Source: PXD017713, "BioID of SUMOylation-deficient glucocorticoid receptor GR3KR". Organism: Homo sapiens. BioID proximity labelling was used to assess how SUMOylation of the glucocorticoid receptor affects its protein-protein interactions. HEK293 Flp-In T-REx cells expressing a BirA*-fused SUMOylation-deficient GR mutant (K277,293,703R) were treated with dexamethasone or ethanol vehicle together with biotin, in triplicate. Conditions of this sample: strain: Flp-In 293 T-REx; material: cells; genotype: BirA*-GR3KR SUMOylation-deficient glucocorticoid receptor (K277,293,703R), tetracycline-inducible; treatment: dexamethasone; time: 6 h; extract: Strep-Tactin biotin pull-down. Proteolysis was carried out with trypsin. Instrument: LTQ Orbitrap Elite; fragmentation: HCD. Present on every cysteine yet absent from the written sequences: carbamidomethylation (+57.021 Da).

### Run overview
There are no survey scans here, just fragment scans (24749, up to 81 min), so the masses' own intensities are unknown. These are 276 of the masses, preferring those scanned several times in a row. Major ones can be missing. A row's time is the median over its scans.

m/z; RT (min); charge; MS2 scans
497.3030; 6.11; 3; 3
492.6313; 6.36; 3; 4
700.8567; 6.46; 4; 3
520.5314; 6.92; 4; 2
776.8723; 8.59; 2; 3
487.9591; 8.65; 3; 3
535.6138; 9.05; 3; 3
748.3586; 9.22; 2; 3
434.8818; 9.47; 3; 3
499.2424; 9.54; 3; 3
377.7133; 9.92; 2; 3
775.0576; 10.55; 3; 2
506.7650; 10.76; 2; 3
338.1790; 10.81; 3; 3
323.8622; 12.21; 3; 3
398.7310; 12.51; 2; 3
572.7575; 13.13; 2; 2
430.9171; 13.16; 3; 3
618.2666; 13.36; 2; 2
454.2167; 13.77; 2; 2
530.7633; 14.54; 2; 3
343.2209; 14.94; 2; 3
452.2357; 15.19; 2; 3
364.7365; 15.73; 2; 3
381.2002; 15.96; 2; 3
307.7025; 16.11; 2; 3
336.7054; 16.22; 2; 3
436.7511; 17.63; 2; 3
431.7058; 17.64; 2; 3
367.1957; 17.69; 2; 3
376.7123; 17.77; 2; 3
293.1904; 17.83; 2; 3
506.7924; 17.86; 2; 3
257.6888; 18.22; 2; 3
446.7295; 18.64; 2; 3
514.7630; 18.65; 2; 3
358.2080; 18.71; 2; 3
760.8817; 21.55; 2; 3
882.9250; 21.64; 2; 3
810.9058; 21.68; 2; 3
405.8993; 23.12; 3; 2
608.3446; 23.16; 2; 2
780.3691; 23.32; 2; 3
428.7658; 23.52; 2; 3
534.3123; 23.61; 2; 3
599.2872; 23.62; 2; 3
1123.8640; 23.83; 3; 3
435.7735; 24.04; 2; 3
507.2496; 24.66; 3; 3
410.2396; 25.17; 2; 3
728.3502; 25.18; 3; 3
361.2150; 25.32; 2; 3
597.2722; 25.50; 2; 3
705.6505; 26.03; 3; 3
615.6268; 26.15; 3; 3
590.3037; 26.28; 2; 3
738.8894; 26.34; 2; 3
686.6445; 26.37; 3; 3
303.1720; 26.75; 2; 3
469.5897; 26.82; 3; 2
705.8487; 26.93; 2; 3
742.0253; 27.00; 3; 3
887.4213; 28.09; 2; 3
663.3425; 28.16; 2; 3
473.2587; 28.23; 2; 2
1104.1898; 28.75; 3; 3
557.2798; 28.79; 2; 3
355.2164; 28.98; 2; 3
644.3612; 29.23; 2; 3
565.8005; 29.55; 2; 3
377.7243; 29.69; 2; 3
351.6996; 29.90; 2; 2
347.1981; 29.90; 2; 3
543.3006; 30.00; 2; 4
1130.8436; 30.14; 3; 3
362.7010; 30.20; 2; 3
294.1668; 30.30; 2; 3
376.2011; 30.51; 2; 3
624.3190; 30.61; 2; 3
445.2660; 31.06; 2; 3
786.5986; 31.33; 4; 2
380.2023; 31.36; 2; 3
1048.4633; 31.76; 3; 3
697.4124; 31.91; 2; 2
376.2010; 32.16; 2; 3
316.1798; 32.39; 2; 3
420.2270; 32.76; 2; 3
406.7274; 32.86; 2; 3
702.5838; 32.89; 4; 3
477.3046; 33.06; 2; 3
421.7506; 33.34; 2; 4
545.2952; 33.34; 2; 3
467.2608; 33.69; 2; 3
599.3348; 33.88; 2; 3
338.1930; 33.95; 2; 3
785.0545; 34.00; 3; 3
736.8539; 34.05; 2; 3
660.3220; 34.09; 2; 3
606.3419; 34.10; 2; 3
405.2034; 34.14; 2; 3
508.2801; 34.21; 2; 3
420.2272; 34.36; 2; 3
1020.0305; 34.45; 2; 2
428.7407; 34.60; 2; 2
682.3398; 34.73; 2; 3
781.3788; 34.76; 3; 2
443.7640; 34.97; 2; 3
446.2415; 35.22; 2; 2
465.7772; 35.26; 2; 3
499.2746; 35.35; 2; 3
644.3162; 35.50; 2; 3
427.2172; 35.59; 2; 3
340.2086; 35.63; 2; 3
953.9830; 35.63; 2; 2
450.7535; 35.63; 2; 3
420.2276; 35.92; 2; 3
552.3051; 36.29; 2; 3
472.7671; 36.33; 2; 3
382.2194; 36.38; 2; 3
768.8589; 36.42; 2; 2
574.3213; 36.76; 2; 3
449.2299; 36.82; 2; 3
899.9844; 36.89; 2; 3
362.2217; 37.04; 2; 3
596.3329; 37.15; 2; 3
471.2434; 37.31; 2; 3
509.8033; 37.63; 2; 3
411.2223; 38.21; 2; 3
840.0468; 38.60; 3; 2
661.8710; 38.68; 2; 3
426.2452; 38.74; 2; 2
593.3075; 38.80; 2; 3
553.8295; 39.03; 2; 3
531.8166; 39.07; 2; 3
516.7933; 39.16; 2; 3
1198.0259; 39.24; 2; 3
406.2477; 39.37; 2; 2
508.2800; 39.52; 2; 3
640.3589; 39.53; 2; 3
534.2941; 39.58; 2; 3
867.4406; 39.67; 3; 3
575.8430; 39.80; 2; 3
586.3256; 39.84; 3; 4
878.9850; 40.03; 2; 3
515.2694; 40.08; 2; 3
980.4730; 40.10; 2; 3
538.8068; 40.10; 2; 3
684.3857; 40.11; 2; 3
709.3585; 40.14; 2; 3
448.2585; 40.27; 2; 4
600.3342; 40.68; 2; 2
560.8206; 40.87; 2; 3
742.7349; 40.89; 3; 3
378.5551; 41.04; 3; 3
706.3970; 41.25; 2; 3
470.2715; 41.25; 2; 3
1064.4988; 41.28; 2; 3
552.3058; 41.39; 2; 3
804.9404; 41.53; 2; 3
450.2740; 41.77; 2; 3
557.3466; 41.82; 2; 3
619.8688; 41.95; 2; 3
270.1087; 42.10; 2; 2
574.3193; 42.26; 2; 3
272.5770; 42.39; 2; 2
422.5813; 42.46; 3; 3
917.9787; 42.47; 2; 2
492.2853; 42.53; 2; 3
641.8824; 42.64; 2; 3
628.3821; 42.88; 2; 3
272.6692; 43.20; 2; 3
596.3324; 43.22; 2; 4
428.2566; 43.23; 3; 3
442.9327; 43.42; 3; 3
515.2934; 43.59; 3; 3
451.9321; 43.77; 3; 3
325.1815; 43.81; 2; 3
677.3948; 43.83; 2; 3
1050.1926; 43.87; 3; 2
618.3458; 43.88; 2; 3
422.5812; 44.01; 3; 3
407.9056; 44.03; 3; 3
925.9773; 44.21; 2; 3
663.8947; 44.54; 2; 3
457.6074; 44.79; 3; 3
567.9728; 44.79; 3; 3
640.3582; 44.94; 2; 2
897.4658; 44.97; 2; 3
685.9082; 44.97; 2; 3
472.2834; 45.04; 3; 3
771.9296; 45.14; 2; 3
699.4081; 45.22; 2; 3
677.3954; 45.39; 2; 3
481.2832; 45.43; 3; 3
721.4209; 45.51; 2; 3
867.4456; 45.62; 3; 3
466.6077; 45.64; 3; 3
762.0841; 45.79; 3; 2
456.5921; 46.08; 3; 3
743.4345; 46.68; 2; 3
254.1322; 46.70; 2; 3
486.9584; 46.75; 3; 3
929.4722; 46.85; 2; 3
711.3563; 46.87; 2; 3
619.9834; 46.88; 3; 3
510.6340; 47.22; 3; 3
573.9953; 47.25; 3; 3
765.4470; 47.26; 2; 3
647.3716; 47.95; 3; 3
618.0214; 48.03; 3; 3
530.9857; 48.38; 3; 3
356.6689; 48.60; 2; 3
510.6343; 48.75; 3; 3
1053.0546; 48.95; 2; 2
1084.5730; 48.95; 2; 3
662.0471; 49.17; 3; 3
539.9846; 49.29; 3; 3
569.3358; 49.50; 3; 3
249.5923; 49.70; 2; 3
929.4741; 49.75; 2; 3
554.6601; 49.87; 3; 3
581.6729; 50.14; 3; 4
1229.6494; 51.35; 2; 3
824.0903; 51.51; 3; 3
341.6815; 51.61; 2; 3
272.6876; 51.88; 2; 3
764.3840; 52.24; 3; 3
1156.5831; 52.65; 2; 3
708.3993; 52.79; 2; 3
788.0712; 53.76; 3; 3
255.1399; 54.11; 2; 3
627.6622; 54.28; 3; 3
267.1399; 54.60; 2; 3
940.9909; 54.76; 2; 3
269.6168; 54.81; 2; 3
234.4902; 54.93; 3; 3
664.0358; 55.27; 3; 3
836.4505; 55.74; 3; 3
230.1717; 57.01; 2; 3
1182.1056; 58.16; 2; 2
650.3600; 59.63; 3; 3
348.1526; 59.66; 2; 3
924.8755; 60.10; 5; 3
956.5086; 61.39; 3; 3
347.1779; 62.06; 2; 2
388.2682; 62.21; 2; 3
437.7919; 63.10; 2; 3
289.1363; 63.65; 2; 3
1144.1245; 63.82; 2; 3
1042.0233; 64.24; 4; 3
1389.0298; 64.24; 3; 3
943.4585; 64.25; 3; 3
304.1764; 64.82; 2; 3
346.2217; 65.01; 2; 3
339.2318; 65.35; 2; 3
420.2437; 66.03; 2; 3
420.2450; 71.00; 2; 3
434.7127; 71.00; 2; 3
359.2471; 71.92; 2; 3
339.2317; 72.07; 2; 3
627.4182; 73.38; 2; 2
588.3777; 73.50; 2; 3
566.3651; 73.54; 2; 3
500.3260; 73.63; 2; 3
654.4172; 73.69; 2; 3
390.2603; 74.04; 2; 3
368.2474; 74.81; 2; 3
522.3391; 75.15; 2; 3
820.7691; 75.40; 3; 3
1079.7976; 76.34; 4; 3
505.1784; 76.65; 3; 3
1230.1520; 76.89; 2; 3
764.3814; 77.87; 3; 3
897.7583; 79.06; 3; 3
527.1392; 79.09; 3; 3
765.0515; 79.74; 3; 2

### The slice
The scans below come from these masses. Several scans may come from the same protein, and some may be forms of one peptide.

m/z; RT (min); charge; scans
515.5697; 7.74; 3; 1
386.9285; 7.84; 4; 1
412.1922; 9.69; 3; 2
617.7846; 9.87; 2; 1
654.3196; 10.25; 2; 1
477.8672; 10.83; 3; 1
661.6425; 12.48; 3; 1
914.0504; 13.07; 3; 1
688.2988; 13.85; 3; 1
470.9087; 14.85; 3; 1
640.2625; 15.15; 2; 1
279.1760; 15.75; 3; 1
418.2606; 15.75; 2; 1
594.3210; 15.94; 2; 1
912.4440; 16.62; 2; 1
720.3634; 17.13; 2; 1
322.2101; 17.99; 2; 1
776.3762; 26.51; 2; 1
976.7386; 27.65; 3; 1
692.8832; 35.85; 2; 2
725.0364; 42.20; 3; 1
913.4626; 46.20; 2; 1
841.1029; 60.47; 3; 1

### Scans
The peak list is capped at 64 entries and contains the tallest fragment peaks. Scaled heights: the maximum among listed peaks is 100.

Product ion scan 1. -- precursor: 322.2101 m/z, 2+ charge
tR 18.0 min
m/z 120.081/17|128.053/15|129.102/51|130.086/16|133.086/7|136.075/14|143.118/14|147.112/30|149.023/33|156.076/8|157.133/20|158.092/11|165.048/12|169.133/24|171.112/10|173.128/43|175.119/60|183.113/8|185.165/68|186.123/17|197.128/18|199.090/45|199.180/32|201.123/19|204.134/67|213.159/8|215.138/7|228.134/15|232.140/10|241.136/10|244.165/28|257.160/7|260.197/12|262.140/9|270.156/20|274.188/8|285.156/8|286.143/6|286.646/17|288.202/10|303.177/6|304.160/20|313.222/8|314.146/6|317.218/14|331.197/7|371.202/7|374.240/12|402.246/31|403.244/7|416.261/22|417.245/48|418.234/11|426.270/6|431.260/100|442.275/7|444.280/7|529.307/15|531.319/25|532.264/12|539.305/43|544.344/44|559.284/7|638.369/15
Likeliest peptide: VLGGLGK - secure
Identified fragments: 129.102 (y(1)-H2O) | 130.086 (y(1)-NH3) | 147.112 (y(1)) | 185.165 (a(2)) | 186.123 (y(2)-H2O) | 204.134 (y(2)) | 213.159 (b(2)) | 228.134 (int(LGG)) | 285.156 (int(GGLG)) | 317.218 (y(3)) | 374.240 (y(4)) | 431.260 (y(5)) | 544.344 (y(6))

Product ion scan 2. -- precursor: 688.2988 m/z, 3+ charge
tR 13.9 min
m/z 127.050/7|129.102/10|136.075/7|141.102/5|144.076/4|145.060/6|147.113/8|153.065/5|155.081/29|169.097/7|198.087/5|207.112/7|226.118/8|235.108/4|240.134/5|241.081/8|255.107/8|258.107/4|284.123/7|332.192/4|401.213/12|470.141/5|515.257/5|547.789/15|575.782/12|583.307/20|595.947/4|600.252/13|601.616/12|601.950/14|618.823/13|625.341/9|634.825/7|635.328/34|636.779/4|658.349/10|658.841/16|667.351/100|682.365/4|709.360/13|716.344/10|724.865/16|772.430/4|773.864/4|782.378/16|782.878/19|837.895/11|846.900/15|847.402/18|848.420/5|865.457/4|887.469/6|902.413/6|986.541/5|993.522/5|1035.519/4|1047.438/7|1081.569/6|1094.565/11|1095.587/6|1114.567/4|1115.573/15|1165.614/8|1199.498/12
Likeliest peptide: GSQEDDPAATQRPPS[+79.9663]NGGAK - probable
Identified fragments: 127.050 (b(2)-H2O) | 129.102 (y(1)-H2O) | 141.102 (int(PA-CO)) | 145.060 (b(2)) | 147.113 (y(1)) | 169.097 (int(PA)) | 240.134 (int(PAA)) | 255.107 (b(3)-H2O) | 258.107 (int(QE)) | 284.123 (int(DPA)) | 332.192 (y(4)) | 515.257 (y(6)-H3PO4) | 547.789 (y(11)-H3PO4 2+) | 583.307 (y(12)-H3PO4 2+) | 618.823 (y(13)-H3PO4 2+) | 625.341 (int(PAATQR)) | 667.351 (y(14)-H3PO4 2+) | 709.360 (y(8)-H3PO4) | 716.344 (y(14) 2+) | 724.865 (y(15)-H3PO4 2+) | 773.864 (y(15) 2+) | 782.378 (y(16)-H3PO4 2+) | 782.878 (y(16)-H3PO4 2+ 13C) | 846.900 (y(17)-H3PO4 2+) | 847.402 (y(17)-H3PO4 2+ 13C) | 865.457 (y(9)-H3PO4) | 993.522 (y(10)-H3PO4) | 1094.565 (y(11)-H3PO4) | 1165.614 (y(12)-H3PO4)

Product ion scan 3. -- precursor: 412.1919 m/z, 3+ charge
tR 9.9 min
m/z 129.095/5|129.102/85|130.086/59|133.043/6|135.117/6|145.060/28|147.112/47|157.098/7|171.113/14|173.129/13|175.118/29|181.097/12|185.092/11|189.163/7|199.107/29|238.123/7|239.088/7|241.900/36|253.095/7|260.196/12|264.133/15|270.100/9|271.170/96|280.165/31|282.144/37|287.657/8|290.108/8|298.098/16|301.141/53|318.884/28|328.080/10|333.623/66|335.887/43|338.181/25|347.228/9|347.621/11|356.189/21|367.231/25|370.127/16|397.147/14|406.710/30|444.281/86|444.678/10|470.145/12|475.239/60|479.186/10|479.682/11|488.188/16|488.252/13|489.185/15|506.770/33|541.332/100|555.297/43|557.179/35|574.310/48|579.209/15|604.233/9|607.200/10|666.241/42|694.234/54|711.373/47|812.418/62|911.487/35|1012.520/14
Likeliest peptide: SGDHCHPPSIK - secure
Identified fragments: 129.102 (y(1)-H2O) | 130.086 (y(1)-NH3) | 133.043 (imm(C(cam))) | 145.060 (b(2)) | 147.112 (y(1)) | 260.196 (y(2)) | 264.133 (int(PPS-H2O)) | 271.170 (y(5) 2+) | 282.144 (int(PPS)) | 347.228 (y(3)) | 347.621 (b(6) 2+) | 397.147 (b(4)) | 444.281 (y(4)) | 444.678 (b(8) 2+) | 470.145 (int(GDHC)) | 479.186 (b(9)-H2O 2+) | 488.188 (b(9) 2+) | 541.332 (y(5)) | 557.179 (b(5)) | 666.241 (a(6)) | 694.234 (b(6))

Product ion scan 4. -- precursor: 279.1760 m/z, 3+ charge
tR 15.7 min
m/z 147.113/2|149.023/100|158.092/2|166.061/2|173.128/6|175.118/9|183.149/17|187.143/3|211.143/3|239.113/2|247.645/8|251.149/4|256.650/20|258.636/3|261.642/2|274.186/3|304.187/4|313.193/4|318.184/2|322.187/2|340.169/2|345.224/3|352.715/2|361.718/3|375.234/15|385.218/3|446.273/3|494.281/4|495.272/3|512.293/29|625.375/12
Likeliest peptide: IPLHTVR - secure
Identified fragments: 158.092 (y(1)-NH3) | 175.118 (y(1)) | 183.149 (a(2)) | 211.143 (b(2)) | 239.113 (int(HT)) | 247.645 (y(4)-H2O 2+) | 251.149 (int(LH)) | 256.650 (y(4) 2+) | 274.186 (y(2)) | 304.187 (y(5)-H2O 2+) | 313.193 (y(5) 2+) | 352.715 (y(6)-H2O 2+) | 361.718 (y(6) 2+) | 375.234 (y(3)) | 494.281 (y(4)-H2O) | 512.293 (y(4)) | 625.375 (y(5))

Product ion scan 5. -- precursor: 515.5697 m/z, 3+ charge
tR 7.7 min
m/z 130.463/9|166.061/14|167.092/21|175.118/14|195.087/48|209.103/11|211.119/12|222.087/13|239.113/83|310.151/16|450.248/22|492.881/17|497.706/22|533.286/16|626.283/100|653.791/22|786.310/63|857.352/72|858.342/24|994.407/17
Likeliest peptide: THAGALHACPHCGR - secure
Identified fragments: 175.118 (y(1)) | 209.103 (int(HA)) | 211.119 (a(2)) | 239.113 (b(2)) | 310.151 (b(3)) | 497.706 (y(8) 2+) | 533.286 (b(6)-H2O) | 626.283 (y(5)) | 653.791 (y(12) 2+) | 786.310 (y(6)) | 857.352 (y(7)) | 994.407 (y(8))

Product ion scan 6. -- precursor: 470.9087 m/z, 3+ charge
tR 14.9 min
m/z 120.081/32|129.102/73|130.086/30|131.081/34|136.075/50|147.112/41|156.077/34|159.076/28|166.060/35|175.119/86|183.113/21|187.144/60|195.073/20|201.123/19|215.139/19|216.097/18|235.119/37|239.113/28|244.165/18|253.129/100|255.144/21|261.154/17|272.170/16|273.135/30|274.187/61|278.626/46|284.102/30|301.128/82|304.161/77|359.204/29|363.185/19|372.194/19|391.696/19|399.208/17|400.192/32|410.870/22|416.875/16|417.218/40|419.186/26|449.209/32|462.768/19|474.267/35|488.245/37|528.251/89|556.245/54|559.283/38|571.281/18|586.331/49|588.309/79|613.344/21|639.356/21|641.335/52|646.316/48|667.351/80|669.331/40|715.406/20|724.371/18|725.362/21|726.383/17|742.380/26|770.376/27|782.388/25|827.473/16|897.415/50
Likeliest peptide: RNEQLTLHDER - secure
Identified fragments: 175.119 (y(1)) | 278.626 (y(4) 2+) | 304.161 (y(2)) | 363.185 (b(6)-NH3 2+) | 372.194 (a(3)) | 400.192 (b(3)) | 419.186 (y(3)) | 528.251 (b(4)) | 556.245 (y(4)) | 613.344 (a(5)) | 641.335 (b(5)) | 669.331 (y(5)) | 724.371 (b(6)-H2O) | 725.362 (b(6)-NH3) | 742.380 (b(6)) | 770.376 (y(6))

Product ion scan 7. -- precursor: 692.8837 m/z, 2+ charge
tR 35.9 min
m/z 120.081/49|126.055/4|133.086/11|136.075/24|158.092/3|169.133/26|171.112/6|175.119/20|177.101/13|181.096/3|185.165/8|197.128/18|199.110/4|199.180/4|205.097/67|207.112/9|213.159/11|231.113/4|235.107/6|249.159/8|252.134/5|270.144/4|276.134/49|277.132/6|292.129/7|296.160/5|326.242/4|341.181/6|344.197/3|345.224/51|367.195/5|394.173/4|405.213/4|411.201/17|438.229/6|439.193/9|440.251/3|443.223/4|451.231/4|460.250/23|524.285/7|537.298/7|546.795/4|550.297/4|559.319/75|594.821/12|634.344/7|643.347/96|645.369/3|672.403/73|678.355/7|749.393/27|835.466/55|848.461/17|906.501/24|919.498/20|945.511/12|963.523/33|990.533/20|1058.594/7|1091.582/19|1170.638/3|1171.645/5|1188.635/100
Likeliest peptide: VPPTAAVAQVFER - secure
Identified fragments: 120.081 (imm(F)) | 158.092 (y(1)-NH3) | 169.133 (a(2)) | 171.112 (int(AV)) | 175.119 (y(1)) | 197.128 (b(2)) | 252.134 (int(PTA-H2O)) | 270.144 (int(PTA)) | 296.160 (int(PPT)) | 341.181 (int(PTAA)) | 367.195 (int(PPTA)) | 440.251 (int(PTAAV)) | 451.231 (y(3)) | 460.250 (y(8) 2+) | 537.298 (b(6)) | 550.297 (y(4)) | 594.821 (y(11) 2+) | 634.344 (y(12)-H2O 2+) | 643.347 (y(12) 2+) | 678.355 (y(5)) | 749.393 (y(6)) | 835.466 (b(9)) | 848.461 (y(7)) | 919.498 (y(8)) | 990.533 (y(9)) | 1091.582 (y(10)) | 1188.635 (y(11))
Probably mixed in: VIIIGSGVSGLAAAR, charge 2, m/z 692.42; its peaks: 213.159 (b(2)) | 326.242 (b(3)) | 645.369 (y(7)) | 945.511 (y(11)) | 1058.594 (y(12))

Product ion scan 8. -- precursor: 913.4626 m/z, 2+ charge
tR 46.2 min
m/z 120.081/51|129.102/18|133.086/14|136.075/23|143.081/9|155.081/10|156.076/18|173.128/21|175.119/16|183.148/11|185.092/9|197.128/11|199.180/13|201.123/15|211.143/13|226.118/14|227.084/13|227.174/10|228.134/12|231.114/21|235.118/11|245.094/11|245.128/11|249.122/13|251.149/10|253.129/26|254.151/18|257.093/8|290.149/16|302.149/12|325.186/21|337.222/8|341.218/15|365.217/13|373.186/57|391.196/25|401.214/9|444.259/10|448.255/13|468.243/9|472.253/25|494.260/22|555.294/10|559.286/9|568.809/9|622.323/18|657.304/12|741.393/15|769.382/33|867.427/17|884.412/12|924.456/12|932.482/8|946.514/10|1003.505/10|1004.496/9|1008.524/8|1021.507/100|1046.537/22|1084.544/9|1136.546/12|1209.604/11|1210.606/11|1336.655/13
Likeliest peptide: AAFTVSLDPGPLEQFPH - secure
Identified fragments: 120.081 (imm(F)) | 143.081 (b(2)) | 156.076 (y(1)) | 235.118 (y(2)-H2O) | 253.129 (y(2)) | 290.149 (b(3)) | 365.217 (int(PGPL)) | 373.186 (b(4)-H2O) | 391.196 (b(4)) | 468.243 (int(PLEQ)) | 472.253 (b(5)-H2O) | 494.260 (int(PGPLE)) | 559.286 (b(6)-H2O) | 657.304 (y(5)) | 867.427 (y(7)) | 924.456 (y(8)) | 1003.505 (y(9)-H2O) | 1021.507 (y(9)) | 1336.655 (y(12))

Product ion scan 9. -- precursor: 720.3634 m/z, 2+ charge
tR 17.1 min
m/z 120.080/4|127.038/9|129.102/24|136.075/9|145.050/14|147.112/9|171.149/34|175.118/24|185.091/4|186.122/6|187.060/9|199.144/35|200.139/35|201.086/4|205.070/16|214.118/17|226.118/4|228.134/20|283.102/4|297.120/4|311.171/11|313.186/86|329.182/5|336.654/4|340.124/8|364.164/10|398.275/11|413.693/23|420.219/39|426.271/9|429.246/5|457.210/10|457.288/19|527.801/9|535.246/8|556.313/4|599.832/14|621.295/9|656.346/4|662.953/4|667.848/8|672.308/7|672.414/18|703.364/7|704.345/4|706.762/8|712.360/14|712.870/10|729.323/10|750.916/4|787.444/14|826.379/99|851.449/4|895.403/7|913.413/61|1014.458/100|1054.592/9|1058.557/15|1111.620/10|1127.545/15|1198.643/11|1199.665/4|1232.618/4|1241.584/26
Likeliest peptide: VVNITSPGHDASSR - secure
Identified fragments: 171.149 (a(2)) | 175.118 (y(1)) | 185.091 (int(SP)) | 186.122 (int(VN-CO)) | 199.144 (b(2)) | 200.139 (int(NI-CO)) | 214.118 (int(VN)) | 228.134 (int(NI)) | 311.171 (int(NIT-H2O)) | 313.186 (b(3)) | 329.182 (int(NIT)) | 398.275 (a(4)) | 413.693 (y(8) 2+) | 420.219 (y(4)) | 426.271 (b(4)) | 457.210 (y(9) 2+) | 535.246 (y(5)) | 621.295 (y(12) 2+) | 672.308 (y(6)) | 729.323 (y(7)) | 826.379 (y(8)) | 895.403 (y(9)-H2O) | 913.413 (y(9)) | 1014.458 (y(10)) | 1127.545 (y(11)) | 1241.584 (y(12))

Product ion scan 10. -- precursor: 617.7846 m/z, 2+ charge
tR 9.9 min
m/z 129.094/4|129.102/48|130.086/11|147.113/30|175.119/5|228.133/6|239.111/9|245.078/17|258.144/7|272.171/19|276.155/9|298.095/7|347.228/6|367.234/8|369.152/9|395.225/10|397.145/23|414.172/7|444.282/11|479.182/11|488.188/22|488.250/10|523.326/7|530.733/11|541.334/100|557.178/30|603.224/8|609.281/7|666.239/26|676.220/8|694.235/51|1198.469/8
The same neutral mass as scan 3, at another charge and at about the same time. Recurring here: scan 3's b(4), b(5), b(6), b(9) 2+, y(1), y(3), y(4) and y(5).
Likeliest peptide: SGDHCHPPSIK - secure
Identified fragments: 129.102 (y(1)-H2O) | 130.086 (y(1)-NH3) | 147.113 (y(1)) | 298.095 (int(HC)) | 347.228 (y(3)) | 369.152 (a(4)) | 395.225 (int(PPSI)) | 397.145 (b(4)) | 444.282 (y(4)) | 479.182 (b(9)-H2O 2+) | 488.188 (b(9) 2+) | 488.250 (y(8) 2+) | 523.326 (y(5)-H2O) | 541.334 (y(5)) | 557.178 (b(5)) | 666.239 (a(6)) | 676.220 (b(6)-H2O) | 694.235 (b(6))

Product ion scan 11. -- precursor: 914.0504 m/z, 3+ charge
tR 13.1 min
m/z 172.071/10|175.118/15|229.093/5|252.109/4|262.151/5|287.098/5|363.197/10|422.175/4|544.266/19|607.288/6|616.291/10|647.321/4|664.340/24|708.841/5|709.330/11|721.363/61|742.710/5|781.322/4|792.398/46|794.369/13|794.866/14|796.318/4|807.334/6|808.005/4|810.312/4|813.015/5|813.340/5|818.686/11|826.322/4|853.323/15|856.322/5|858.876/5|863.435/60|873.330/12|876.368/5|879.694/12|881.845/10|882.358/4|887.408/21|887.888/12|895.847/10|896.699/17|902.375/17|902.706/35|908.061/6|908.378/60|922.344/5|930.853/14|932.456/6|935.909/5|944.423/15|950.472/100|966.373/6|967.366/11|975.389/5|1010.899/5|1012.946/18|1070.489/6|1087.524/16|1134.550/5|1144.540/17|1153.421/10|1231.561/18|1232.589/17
Likeliest peptide: NGDNNSNHNGEGNGQSGHSAAGPGFTSR - secure
Identified fragments: 172.071 (b(2)) | 175.118 (y(1)) | 229.093 (int(NN)) | 252.109 (int(NH)) | 262.151 (y(2)) | 287.098 (b(3)) | 363.197 (y(3)) | 544.266 (y(11) 2+) | 607.288 (y(13)-H2O 2+) | 616.291 (y(13) 2+) | 647.321 (y(6)-NH3) | 664.340 (y(6)) | 708.841 (y(15) 2+) | 721.363 (y(7)) | 792.398 (y(8)) | 794.369 (y(17) 2+) | 794.866 (y(17) 2+ 13C) | 818.686 (y(25) 3+) | 853.323 (b(8)) | 858.876 (y(18) 2+) | 863.435 (y(9)) | 887.408 (y(19) 2+) | 895.847 (b(18) 2+) | 908.061 (precursor-H2O 3+) | 908.378 (precursor-NH3 3+) | 930.853 (b(19)-NH3 2+) | 932.456 (y(10)-H2O) | 935.909 (y(20)-NH3 2+) | 944.423 (y(20) 2+) | 950.472 (y(10)) | 966.373 (b(20)-NH3 2+) | 967.366 (b(9)) | 1012.946 (y(21) 2+) | 1070.489 (y(11)-NH3) | 1087.524 (y(11)) | 1144.540 (y(12)) | 1153.421 (b(11)) | 1231.561 (y(13))

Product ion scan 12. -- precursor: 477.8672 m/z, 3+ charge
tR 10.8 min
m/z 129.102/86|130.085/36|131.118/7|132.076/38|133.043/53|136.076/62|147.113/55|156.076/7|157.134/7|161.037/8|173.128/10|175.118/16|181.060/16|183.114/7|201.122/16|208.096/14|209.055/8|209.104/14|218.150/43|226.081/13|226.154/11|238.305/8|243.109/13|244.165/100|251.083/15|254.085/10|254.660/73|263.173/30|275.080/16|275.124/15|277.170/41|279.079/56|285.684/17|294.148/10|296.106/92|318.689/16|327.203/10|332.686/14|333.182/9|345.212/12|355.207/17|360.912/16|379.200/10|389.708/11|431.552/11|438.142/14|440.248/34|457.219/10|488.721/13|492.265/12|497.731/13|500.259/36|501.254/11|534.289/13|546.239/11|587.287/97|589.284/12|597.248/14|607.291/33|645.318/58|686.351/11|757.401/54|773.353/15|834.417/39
Likeliest peptide: CYNCGGLDHHAK - secure
Identified fragments: 129.102 (y(1)-H2O) | 130.085 (y(1)-NH3) | 133.043 (a(1)) | 136.076 (imm(Y)) | 147.113 (y(1)) | 201.122 (y(2)-NH3) | 218.150 (y(2)) | 275.080 (int(CGG)) | 296.106 (a(2)) | 355.207 (y(3)) | 438.142 (b(3)) | 488.721 (y(9)-H2O 2+) | 492.265 (y(4)) | 497.731 (y(9) 2+) | 546.239 (y(10)-NH3 2+) | 589.284 (y(5)-H2O) | 607.291 (y(5)) | 834.417 (y(8))

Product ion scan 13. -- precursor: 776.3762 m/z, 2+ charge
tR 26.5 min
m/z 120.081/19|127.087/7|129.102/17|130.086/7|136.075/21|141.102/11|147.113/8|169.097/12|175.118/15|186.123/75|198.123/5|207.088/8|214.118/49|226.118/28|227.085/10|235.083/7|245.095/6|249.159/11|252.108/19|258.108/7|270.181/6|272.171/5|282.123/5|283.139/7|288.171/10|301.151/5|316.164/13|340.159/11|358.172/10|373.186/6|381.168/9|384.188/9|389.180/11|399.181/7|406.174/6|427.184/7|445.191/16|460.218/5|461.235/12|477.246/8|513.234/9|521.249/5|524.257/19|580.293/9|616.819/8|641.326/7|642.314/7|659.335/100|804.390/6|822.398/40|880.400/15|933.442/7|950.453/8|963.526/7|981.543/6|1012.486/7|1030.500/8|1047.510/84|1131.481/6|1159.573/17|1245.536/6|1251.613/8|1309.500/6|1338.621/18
Likeliest peptide: NVSGFPQYPTGQEK - secure
Identified fragments: 120.081 (imm(F)) | 129.102 (y(1)-H2O) | 130.086 (y(1)-NH3) | 136.075 (imm(Y)) | 147.113 (y(1)) | 186.123 (a(2)) | 198.123 (int(PQ-CO)) | 214.118 (b(2)) | 226.118 (int(PQ)) | 258.108 (int(QE)) | 283.139 (b(3)-H2O) | 301.151 (b(3)) | 340.159 (b(4)-H2O) | 358.172 (b(4)) | 373.186 (int(FPQ)) | 384.188 (int(PTGQ)) | 389.180 (int(PQY)) | 461.235 (y(4)) | 524.257 (y(9) 2+) | 641.326 (y(6)-H2O) | 642.314 (y(6)-NH3) | 659.335 (y(6)) | 804.390 (y(7)-H2O) | 822.398 (y(7)) | 933.442 (y(8)-NH3) | 950.453 (y(8)) | 1047.510 (y(9)) | 1251.613 (y(11)) | 1338.621 (y(12))

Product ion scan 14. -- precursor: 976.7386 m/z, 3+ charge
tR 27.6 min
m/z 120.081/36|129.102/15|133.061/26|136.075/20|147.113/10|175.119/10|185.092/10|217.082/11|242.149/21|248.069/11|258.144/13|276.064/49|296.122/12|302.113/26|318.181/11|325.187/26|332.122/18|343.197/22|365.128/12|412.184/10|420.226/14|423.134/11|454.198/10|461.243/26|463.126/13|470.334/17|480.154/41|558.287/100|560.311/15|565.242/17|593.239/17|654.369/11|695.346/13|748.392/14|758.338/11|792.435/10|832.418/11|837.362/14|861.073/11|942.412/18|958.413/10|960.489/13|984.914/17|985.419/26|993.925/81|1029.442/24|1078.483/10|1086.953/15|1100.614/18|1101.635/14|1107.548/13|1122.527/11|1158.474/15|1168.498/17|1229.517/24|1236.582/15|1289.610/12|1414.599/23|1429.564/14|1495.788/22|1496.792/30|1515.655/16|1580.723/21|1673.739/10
Likeliest peptide: DCFGLYGEPSEGTTGQAESSCHPGEQK - secure
Identified fragments: 120.081 (imm(F)) | 129.102 (y(1)-H2O) | 136.075 (imm(Y)) | 147.113 (y(1)) | 185.092 (int(PS)) | 217.082 (int(SE)) | 248.069 (a(2)) | 258.144 (y(2)-NH3) | 276.064 (b(2)) | 318.181 (int(FGL)) | 365.128 (int(CFG)) | 412.184 (int(PGEQ)) | 423.134 (b(3)) | 480.154 (b(4)) | 558.287 (y(5)) | 565.242 (a(5)) | 593.239 (b(5)) | 695.346 (y(6)) | 837.362 (y(16) 2+) | 942.412 (y(8)) | 984.914 (y(19)-H2O 2+) | 985.419 (y(19)-NH3 2+) | 993.925 (y(19) 2+) | 1029.442 (y(9)) | 1086.953 (y(21) 2+) | 1158.474 (y(10)) | 1168.498 (y(22) 2+) | 1229.517 (y(11)) | 1414.599 (y(13)) | 1515.655 (y(14))

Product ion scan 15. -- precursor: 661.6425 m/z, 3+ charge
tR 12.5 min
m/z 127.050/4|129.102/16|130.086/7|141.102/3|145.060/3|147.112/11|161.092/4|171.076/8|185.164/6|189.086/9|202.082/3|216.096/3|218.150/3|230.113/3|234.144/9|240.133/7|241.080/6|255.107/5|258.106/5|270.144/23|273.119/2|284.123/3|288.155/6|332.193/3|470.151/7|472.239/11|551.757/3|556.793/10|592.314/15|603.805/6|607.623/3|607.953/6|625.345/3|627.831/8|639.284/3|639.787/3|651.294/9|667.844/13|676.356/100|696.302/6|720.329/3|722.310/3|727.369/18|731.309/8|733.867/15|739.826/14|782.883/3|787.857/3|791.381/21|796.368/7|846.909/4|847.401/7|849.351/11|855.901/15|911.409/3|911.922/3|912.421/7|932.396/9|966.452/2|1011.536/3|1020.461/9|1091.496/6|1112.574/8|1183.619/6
Compared with scan 2, this peptide measures about 79.97 Da lighter. The peaks in common include that scan's b(2), y(1) and y(4). Moved by the same mass, divided by the ion's charge: that scan's y(14) 2+ to 676.356, y(15) 2+ to 733.867.
Likeliest peptide: GSQEDDPAATQRPPSNGGAK - secure
Identified fragments: 127.050 (b(2)-H2O) | 129.102 (y(1)-H2O) | 130.086 (y(1)-NH3) | 145.060 (b(2)) | 147.112 (y(1)) | 202.082 (int(SN)) | 216.096 (int(SQ)) | 218.150 (y(2)) | 230.113 (int(TQ)) | 240.133 (int(PAA)) | 255.107 (b(3)-H2O) | 258.106 (int(QE)) | 273.119 (b(3)) | 284.123 (int(DPA)) | 332.193 (y(4)) | 556.793 (y(11) 2+) | 592.314 (y(12) 2+) | 625.345 (int(PAATQR)) | 627.831 (y(13) 2+) | 667.844 (y(14)-NH3 2+) | 676.356 (y(14) 2+) | 727.369 (y(8)) | 733.867 (y(15) 2+) | 782.883 (y(16)-NH3 2+) | 791.381 (y(16) 2+) | 846.909 (y(17)-H2O 2+) | 847.401 (y(17)-NH3 2+) | 855.901 (y(17) 2+) | 911.409 (y(18)-NH3 2+) | 1011.536 (y(10)) | 1112.574 (y(11)) | 1183.619 (y(12))

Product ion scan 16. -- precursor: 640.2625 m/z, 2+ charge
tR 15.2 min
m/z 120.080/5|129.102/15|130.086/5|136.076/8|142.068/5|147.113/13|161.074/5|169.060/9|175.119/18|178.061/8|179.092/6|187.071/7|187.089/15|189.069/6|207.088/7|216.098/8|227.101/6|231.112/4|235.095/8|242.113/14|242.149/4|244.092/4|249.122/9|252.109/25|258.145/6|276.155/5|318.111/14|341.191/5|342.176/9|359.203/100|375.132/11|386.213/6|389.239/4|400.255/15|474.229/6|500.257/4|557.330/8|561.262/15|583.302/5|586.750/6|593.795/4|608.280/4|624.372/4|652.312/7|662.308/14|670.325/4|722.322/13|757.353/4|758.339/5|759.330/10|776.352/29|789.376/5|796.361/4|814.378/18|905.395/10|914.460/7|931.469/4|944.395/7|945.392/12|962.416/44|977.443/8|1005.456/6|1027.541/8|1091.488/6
Likeliest peptide: [+42.0106]-SGMGENTSDPSR - secure
Identified fragments: 161.074 (int(GM-CO)) | 169.060 (b(2)-H2O) | 175.119 (y(1)) | 187.071 (b(2)) | 189.069 (int(GM)) | 216.098 (int(NT)) | 244.092 (int(EN)) | 318.111 (b(3)) | 341.191 (y(3)-H2O) | 342.176 (y(3)-NH3) | 359.203 (y(3)) | 375.132 (b(4)) | 474.229 (y(4)) | 561.262 (y(5)) | 662.308 (y(6)) | 758.339 (y(7)-H2O) | 759.330 (y(7)-NH3) | 776.352 (y(7)) | 905.395 (y(8)) | 945.392 (y(9)-NH3) | 962.416 (y(9))

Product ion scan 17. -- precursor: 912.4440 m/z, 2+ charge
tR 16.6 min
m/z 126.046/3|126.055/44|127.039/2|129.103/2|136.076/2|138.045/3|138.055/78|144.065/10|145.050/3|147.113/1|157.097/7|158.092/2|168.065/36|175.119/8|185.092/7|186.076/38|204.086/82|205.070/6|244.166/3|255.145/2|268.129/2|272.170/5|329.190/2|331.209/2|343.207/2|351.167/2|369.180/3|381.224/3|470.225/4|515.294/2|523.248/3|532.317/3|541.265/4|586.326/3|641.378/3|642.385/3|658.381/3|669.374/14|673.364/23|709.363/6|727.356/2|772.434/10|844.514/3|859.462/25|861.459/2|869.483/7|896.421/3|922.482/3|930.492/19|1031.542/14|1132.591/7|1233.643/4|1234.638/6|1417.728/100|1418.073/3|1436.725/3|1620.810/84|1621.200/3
Likeliest peptide: SPTTTASVSATAAPR, carrying O-linked sugar of composition HexNAc2 (+406.159 Da) at an undetermined site - probable
Identified fragments: 138.055 (HexNAc fragment oxonium) | 144.065 (HexNAc fragment oxonium) | 157.097 (a(2)) | 158.092 (y(1)-NH3) | 168.065 (HexNAc-2H2O oxonium) | 175.119 (y(1)) | 185.092 (b(2)) | 186.076 (HexNAc-H2O oxonium) | 204.086 (HexNAc oxonium) | 255.145 (y(2)-NH3) | 268.129 (b(3)-H2O) | 272.170 (y(2)) | 343.207 (y(3)) | 369.180 (b(4)-H2O) | 470.225 (b(5)-H2O) | 515.294 (y(5)) | 541.265 (b(6)-H2O) | 586.326 (y(6)) | 673.364 (y(7)) | 709.363 (Y0 2+) | 727.356 (b(8)-H2O) | 772.434 (y(8)) | 859.462 (y(9)) | 930.492 (y(10)) | 1031.542 (y(11)) | 1132.591 (y(12)) | 1233.643 (y(13)) | 1417.728 (Y0) | 1620.810 (Y1)

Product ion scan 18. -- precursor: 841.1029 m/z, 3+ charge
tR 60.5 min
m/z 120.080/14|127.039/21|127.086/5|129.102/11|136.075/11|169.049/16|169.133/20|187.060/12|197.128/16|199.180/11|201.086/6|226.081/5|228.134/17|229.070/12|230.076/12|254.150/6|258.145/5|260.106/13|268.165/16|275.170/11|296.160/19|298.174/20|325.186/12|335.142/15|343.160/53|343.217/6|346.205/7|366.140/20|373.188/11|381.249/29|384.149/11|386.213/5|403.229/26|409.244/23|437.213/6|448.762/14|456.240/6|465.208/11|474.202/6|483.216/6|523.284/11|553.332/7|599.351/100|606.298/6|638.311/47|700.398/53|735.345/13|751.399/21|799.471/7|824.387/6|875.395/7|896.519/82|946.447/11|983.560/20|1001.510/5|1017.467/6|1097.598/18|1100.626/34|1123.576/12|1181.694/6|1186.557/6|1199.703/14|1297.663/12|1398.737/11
Likeliest peptide: [-17.0265]-QAIINDLMQLTAENSPVTPVGAQK - secure
Identified fragments: 129.102 (y(1)-H2O) | 169.133 (int(PV-CO)) | 197.128 (int(PV)) | 201.086 (int(AE)) | 228.134 (int(IN)) | 230.076 (int(ND)) | 254.150 (int(PVG)) | 258.145 (y(2)-NH3) | 260.106 (int(MQ)) | 268.165 (a(3)) | 275.170 (y(2)) | 296.160 (b(3)) | 298.174 (int(PVT)) | 325.186 (int(PVGA)) | 343.160 (int(IND)) | 346.205 (y(3)) | 373.188 (int(LMQ)) | 381.249 (a(4)) | 403.229 (y(4)) | 409.244 (b(4)) | 448.762 (y(9) 2+) | 474.202 (int(NDLM)) | 523.284 (b(5)) | 599.351 (y(6)) | 638.311 (b(6)) | 700.398 (y(7)) | 751.399 (b(7)) | 799.471 (y(8)) | 896.519 (y(9)) | 983.560 (y(10)) | 1097.598 (y(11)) | 1123.576 (b(10)) | 1297.663 (y(13)) | 1398.737 (y(14))

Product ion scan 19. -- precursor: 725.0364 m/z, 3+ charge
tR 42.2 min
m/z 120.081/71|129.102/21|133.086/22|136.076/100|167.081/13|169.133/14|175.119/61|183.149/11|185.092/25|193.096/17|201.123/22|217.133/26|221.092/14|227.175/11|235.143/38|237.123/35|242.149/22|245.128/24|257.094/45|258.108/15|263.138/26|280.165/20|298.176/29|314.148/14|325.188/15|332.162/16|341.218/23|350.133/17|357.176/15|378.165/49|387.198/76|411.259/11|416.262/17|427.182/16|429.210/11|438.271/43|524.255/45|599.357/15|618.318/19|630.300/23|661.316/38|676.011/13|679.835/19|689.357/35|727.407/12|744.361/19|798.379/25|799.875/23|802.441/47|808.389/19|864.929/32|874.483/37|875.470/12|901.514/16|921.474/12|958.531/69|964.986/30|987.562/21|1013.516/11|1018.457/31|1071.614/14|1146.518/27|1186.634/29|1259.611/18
Likeliest peptide: FPSLLQEVLQGYHHHPDR - secure
Identified fragments: 120.081 (imm(F)) | 136.076 (imm(Y)) | 167.081 (int(PS-H2O)) | 175.119 (y(1)) | 185.092 (int(PS)) | 193.096 (int(GY-CO)) | 201.123 (int(SL)) | 217.133 (a(2)) | 221.092 (int(GY)) | 227.175 (int(LL)) | 242.149 (int(LQ)) | 245.128 (b(2)) | 258.108 (int(QE)) | 280.165 (int(PSL-H2O)) | 298.176 (int(PSL)) | 314.148 (b(3)-H2O) | 332.162 (b(3)) | 341.218 (int(VLQ)) | 357.176 (int(QEV)) | 387.198 (y(3)) | 411.259 (int(PSLL)) | 524.255 (y(4)) | 630.300 (y(10) 2+) | 661.316 (y(5)) | 676.011 (y(17) 3+) | 679.835 (y(11) 2+) | 744.361 (y(12) 2+) | 798.379 (y(6)) | 799.875 (y(13)-NH3 2+) | 808.389 (y(13) 2+) | 864.929 (y(14) 2+) | 921.474 (y(15) 2+) | 964.986 (y(16) 2+) | 1013.516 (y(17) 2+) | 1018.457 (y(8)) | 1146.518 (y(9)) | 1259.611 (y(10))

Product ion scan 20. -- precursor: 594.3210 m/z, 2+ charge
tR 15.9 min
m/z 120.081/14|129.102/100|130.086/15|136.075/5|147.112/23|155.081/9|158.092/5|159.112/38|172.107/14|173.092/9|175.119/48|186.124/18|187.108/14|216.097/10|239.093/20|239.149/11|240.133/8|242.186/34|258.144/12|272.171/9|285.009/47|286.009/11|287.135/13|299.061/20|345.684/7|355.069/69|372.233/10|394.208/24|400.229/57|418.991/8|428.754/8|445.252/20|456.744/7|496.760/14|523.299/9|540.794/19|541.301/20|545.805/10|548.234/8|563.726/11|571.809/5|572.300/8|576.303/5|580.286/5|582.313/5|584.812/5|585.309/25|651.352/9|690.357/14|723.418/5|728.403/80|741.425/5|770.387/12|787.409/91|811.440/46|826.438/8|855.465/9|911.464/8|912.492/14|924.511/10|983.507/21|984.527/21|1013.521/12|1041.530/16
Likeliest peptide: SVGRPPGPYTR via the M+1 peak - secure
Identified fragments: 136.075 (imm(Y)) | 158.092 (y(1)-NH3) | 159.112 (a(2)) | 175.119 (y(1)) | 187.108 (b(2)) | 345.684 (y(6) 2+) | 372.233 (a(4)) | 394.208 (y(7) 2+) | 400.229 (b(4)) | 541.301 (y(10)-H2O 2+) | 584.812 (precursor-H2O 2+) | 585.309 (precursor-NH3 2+) | 651.352 (b(7)) | 690.357 (y(6)) | 770.387 (y(7)-NH3) | 787.409 (y(7)) | 911.464 (b(9)) | 983.507 (y(9)-NH3)

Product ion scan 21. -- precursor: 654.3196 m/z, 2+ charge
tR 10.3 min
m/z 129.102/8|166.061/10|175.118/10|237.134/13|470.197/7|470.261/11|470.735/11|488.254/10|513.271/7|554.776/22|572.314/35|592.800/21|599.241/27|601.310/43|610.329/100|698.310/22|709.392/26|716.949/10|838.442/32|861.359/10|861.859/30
Likeliest peptide: SASSHEVPPGSPR - secure
Identified fragments: 175.118 (y(1)) | 470.197 (b(5)) | 488.254 (y(9) 2+) | 513.271 (y(5)) | 599.241 (b(6)) | 610.329 (y(6)) | 698.310 (b(7)) | 709.392 (y(7)) | 838.442 (y(8))

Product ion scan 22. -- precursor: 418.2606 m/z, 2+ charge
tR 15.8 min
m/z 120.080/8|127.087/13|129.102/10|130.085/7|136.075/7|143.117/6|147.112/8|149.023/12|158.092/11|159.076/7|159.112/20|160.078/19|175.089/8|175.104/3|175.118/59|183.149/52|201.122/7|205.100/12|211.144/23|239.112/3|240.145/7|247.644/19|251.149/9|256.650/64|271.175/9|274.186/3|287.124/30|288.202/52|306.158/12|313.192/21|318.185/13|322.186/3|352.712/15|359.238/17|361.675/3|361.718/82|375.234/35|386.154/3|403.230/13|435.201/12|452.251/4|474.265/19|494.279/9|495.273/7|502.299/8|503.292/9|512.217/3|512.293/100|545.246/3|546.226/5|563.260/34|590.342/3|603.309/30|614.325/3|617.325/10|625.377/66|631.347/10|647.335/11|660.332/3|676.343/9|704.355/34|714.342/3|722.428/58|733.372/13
Same neutral mass as scan 4, at another charge and at about the same time. The peaks in common include scan 4's y(1), y(2), y(3), y(4), y(4) 2+, y(5), y(5) 2+ and y(6) 2+.
Likeliest peptide: IPLHTVR - secure
Identified fragments: 158.092 (y(1)-NH3) | 175.118 (y(1)) | 183.149 (a(2)) | 201.122 (int(TV)) | 211.144 (b(2)) | 239.112 (int(HT)) | 247.644 (y(4)-H2O 2+) | 251.149 (int(LH)) | 256.650 (y(4) 2+) | 274.186 (y(2)) | 313.192 (y(5) 2+) | 352.712 (y(6)-H2O 2+) | 361.718 (y(6) 2+) | 375.234 (y(3)) | 494.279 (y(4)-H2O) | 512.293 (y(4)) | 625.377 (y(5)) | 722.428 (y(6))

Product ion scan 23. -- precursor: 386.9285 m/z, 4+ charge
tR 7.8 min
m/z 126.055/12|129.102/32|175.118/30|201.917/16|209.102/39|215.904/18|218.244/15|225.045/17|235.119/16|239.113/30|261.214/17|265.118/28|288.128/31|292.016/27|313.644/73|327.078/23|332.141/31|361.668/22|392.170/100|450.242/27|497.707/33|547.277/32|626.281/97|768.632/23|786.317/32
Same neutral mass as scan 5, at another charge and at about the same time. Recurring here: that scan's b(2), y(1), y(5), y(6) and y(8) 2+.
Likeliest peptide: THAGALHACPHCGR - secure
Identified fragments: 175.118 (y(1)) | 209.102 (int(HA)) | 235.119 (int(PH)) | 239.113 (b(2)) | 265.118 (y(4) 2+) | 313.644 (y(5) 2+) | 332.141 (y(8) 3+) | 361.668 (y(13) 4+) | 392.170 (y(3)) | 497.707 (y(8) 2+) | 626.281 (y(5)) | 786.317 (y(6))

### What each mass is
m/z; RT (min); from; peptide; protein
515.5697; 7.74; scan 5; THAGALHACPHCGR; ZBTB9
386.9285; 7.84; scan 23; THAGALHACPHCGR; ZBTB9
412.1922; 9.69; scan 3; SGDHCHPPSIK; TCF20
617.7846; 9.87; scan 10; SGDHCHPPSIK; TCF20
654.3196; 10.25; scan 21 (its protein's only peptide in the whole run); SASSHEVPPGSPR; ANAPC1 (rests on one peptide)
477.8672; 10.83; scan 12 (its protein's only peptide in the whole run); CYNCGGLDHHAK; LIN28B (or a close relative) (rests on one peptide)
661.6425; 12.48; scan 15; GSQEDDPAATQRPPSNGGAK; TCF20
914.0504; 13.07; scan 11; NGDNNSNHNGEGNGQSGHSAAGPGFTSR; TCF20
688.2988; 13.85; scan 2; GSQEDDPAATQRPPS[+79.9663]NGGAK; TCF20
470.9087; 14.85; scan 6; RNEQLTLHDER; LTV1
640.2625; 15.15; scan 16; [+42.0106]-SGMGENTSDPSR; NCOA2
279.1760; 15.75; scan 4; IPLHTVR; MRE11 (or a close relative)
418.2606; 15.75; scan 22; IPLHTVR; MRE11 (or a close relative)
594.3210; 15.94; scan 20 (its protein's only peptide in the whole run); SVGRPPGPYTR via the M+1 peak; MTF2 (rests on one peptide)
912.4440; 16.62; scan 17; SPTTTASVSATAAPR with O-linked sugar of composition HexNAc2 (+406.159 Da); the site is not settled; ELF2
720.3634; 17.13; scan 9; VVNITSPGHDASSR; ELF2
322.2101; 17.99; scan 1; VLGGLGK; NCAPH
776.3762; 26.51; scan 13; NVSGFPQYPTGQEK; TCF20
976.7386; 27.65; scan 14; DCFGLYGEPSEGTTGQAESSCHPGEQK; NCOA2
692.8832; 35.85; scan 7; VPPTAAVAQVFER; ARID3B
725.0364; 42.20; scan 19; FPSLLQEVLQGYHHHPDR; TCF20
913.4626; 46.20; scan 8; AAFTVSLDPGPLEQFPH; MRTO4
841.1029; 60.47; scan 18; [-17.0265]-QAIINDLMQLTAENSPVTPVGAQK; NCOA2

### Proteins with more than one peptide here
- Scans 2, 3, 10, 11, 13, 15 and 19: 5 peptides of Transcription factor 20 (TCF20, Q9UGU0). These scans cover residues 626-645, 668-695, 720-733, 749-766 and 947-957 of its 1960 residues.
- Scans 9 and 17: 2 peptides of ETS-related transcription factor Elf-2 (ELF2, Q15723). These scans cover residues 358-386 of its 593 residues.
- Scans 14, 16 and 18: 3 peptides of Nuclear receptor coactivator 2 (NCOA2, Q15596). These scans cover residues 2-13, 584-610 and 837-860 of its 1464 residues.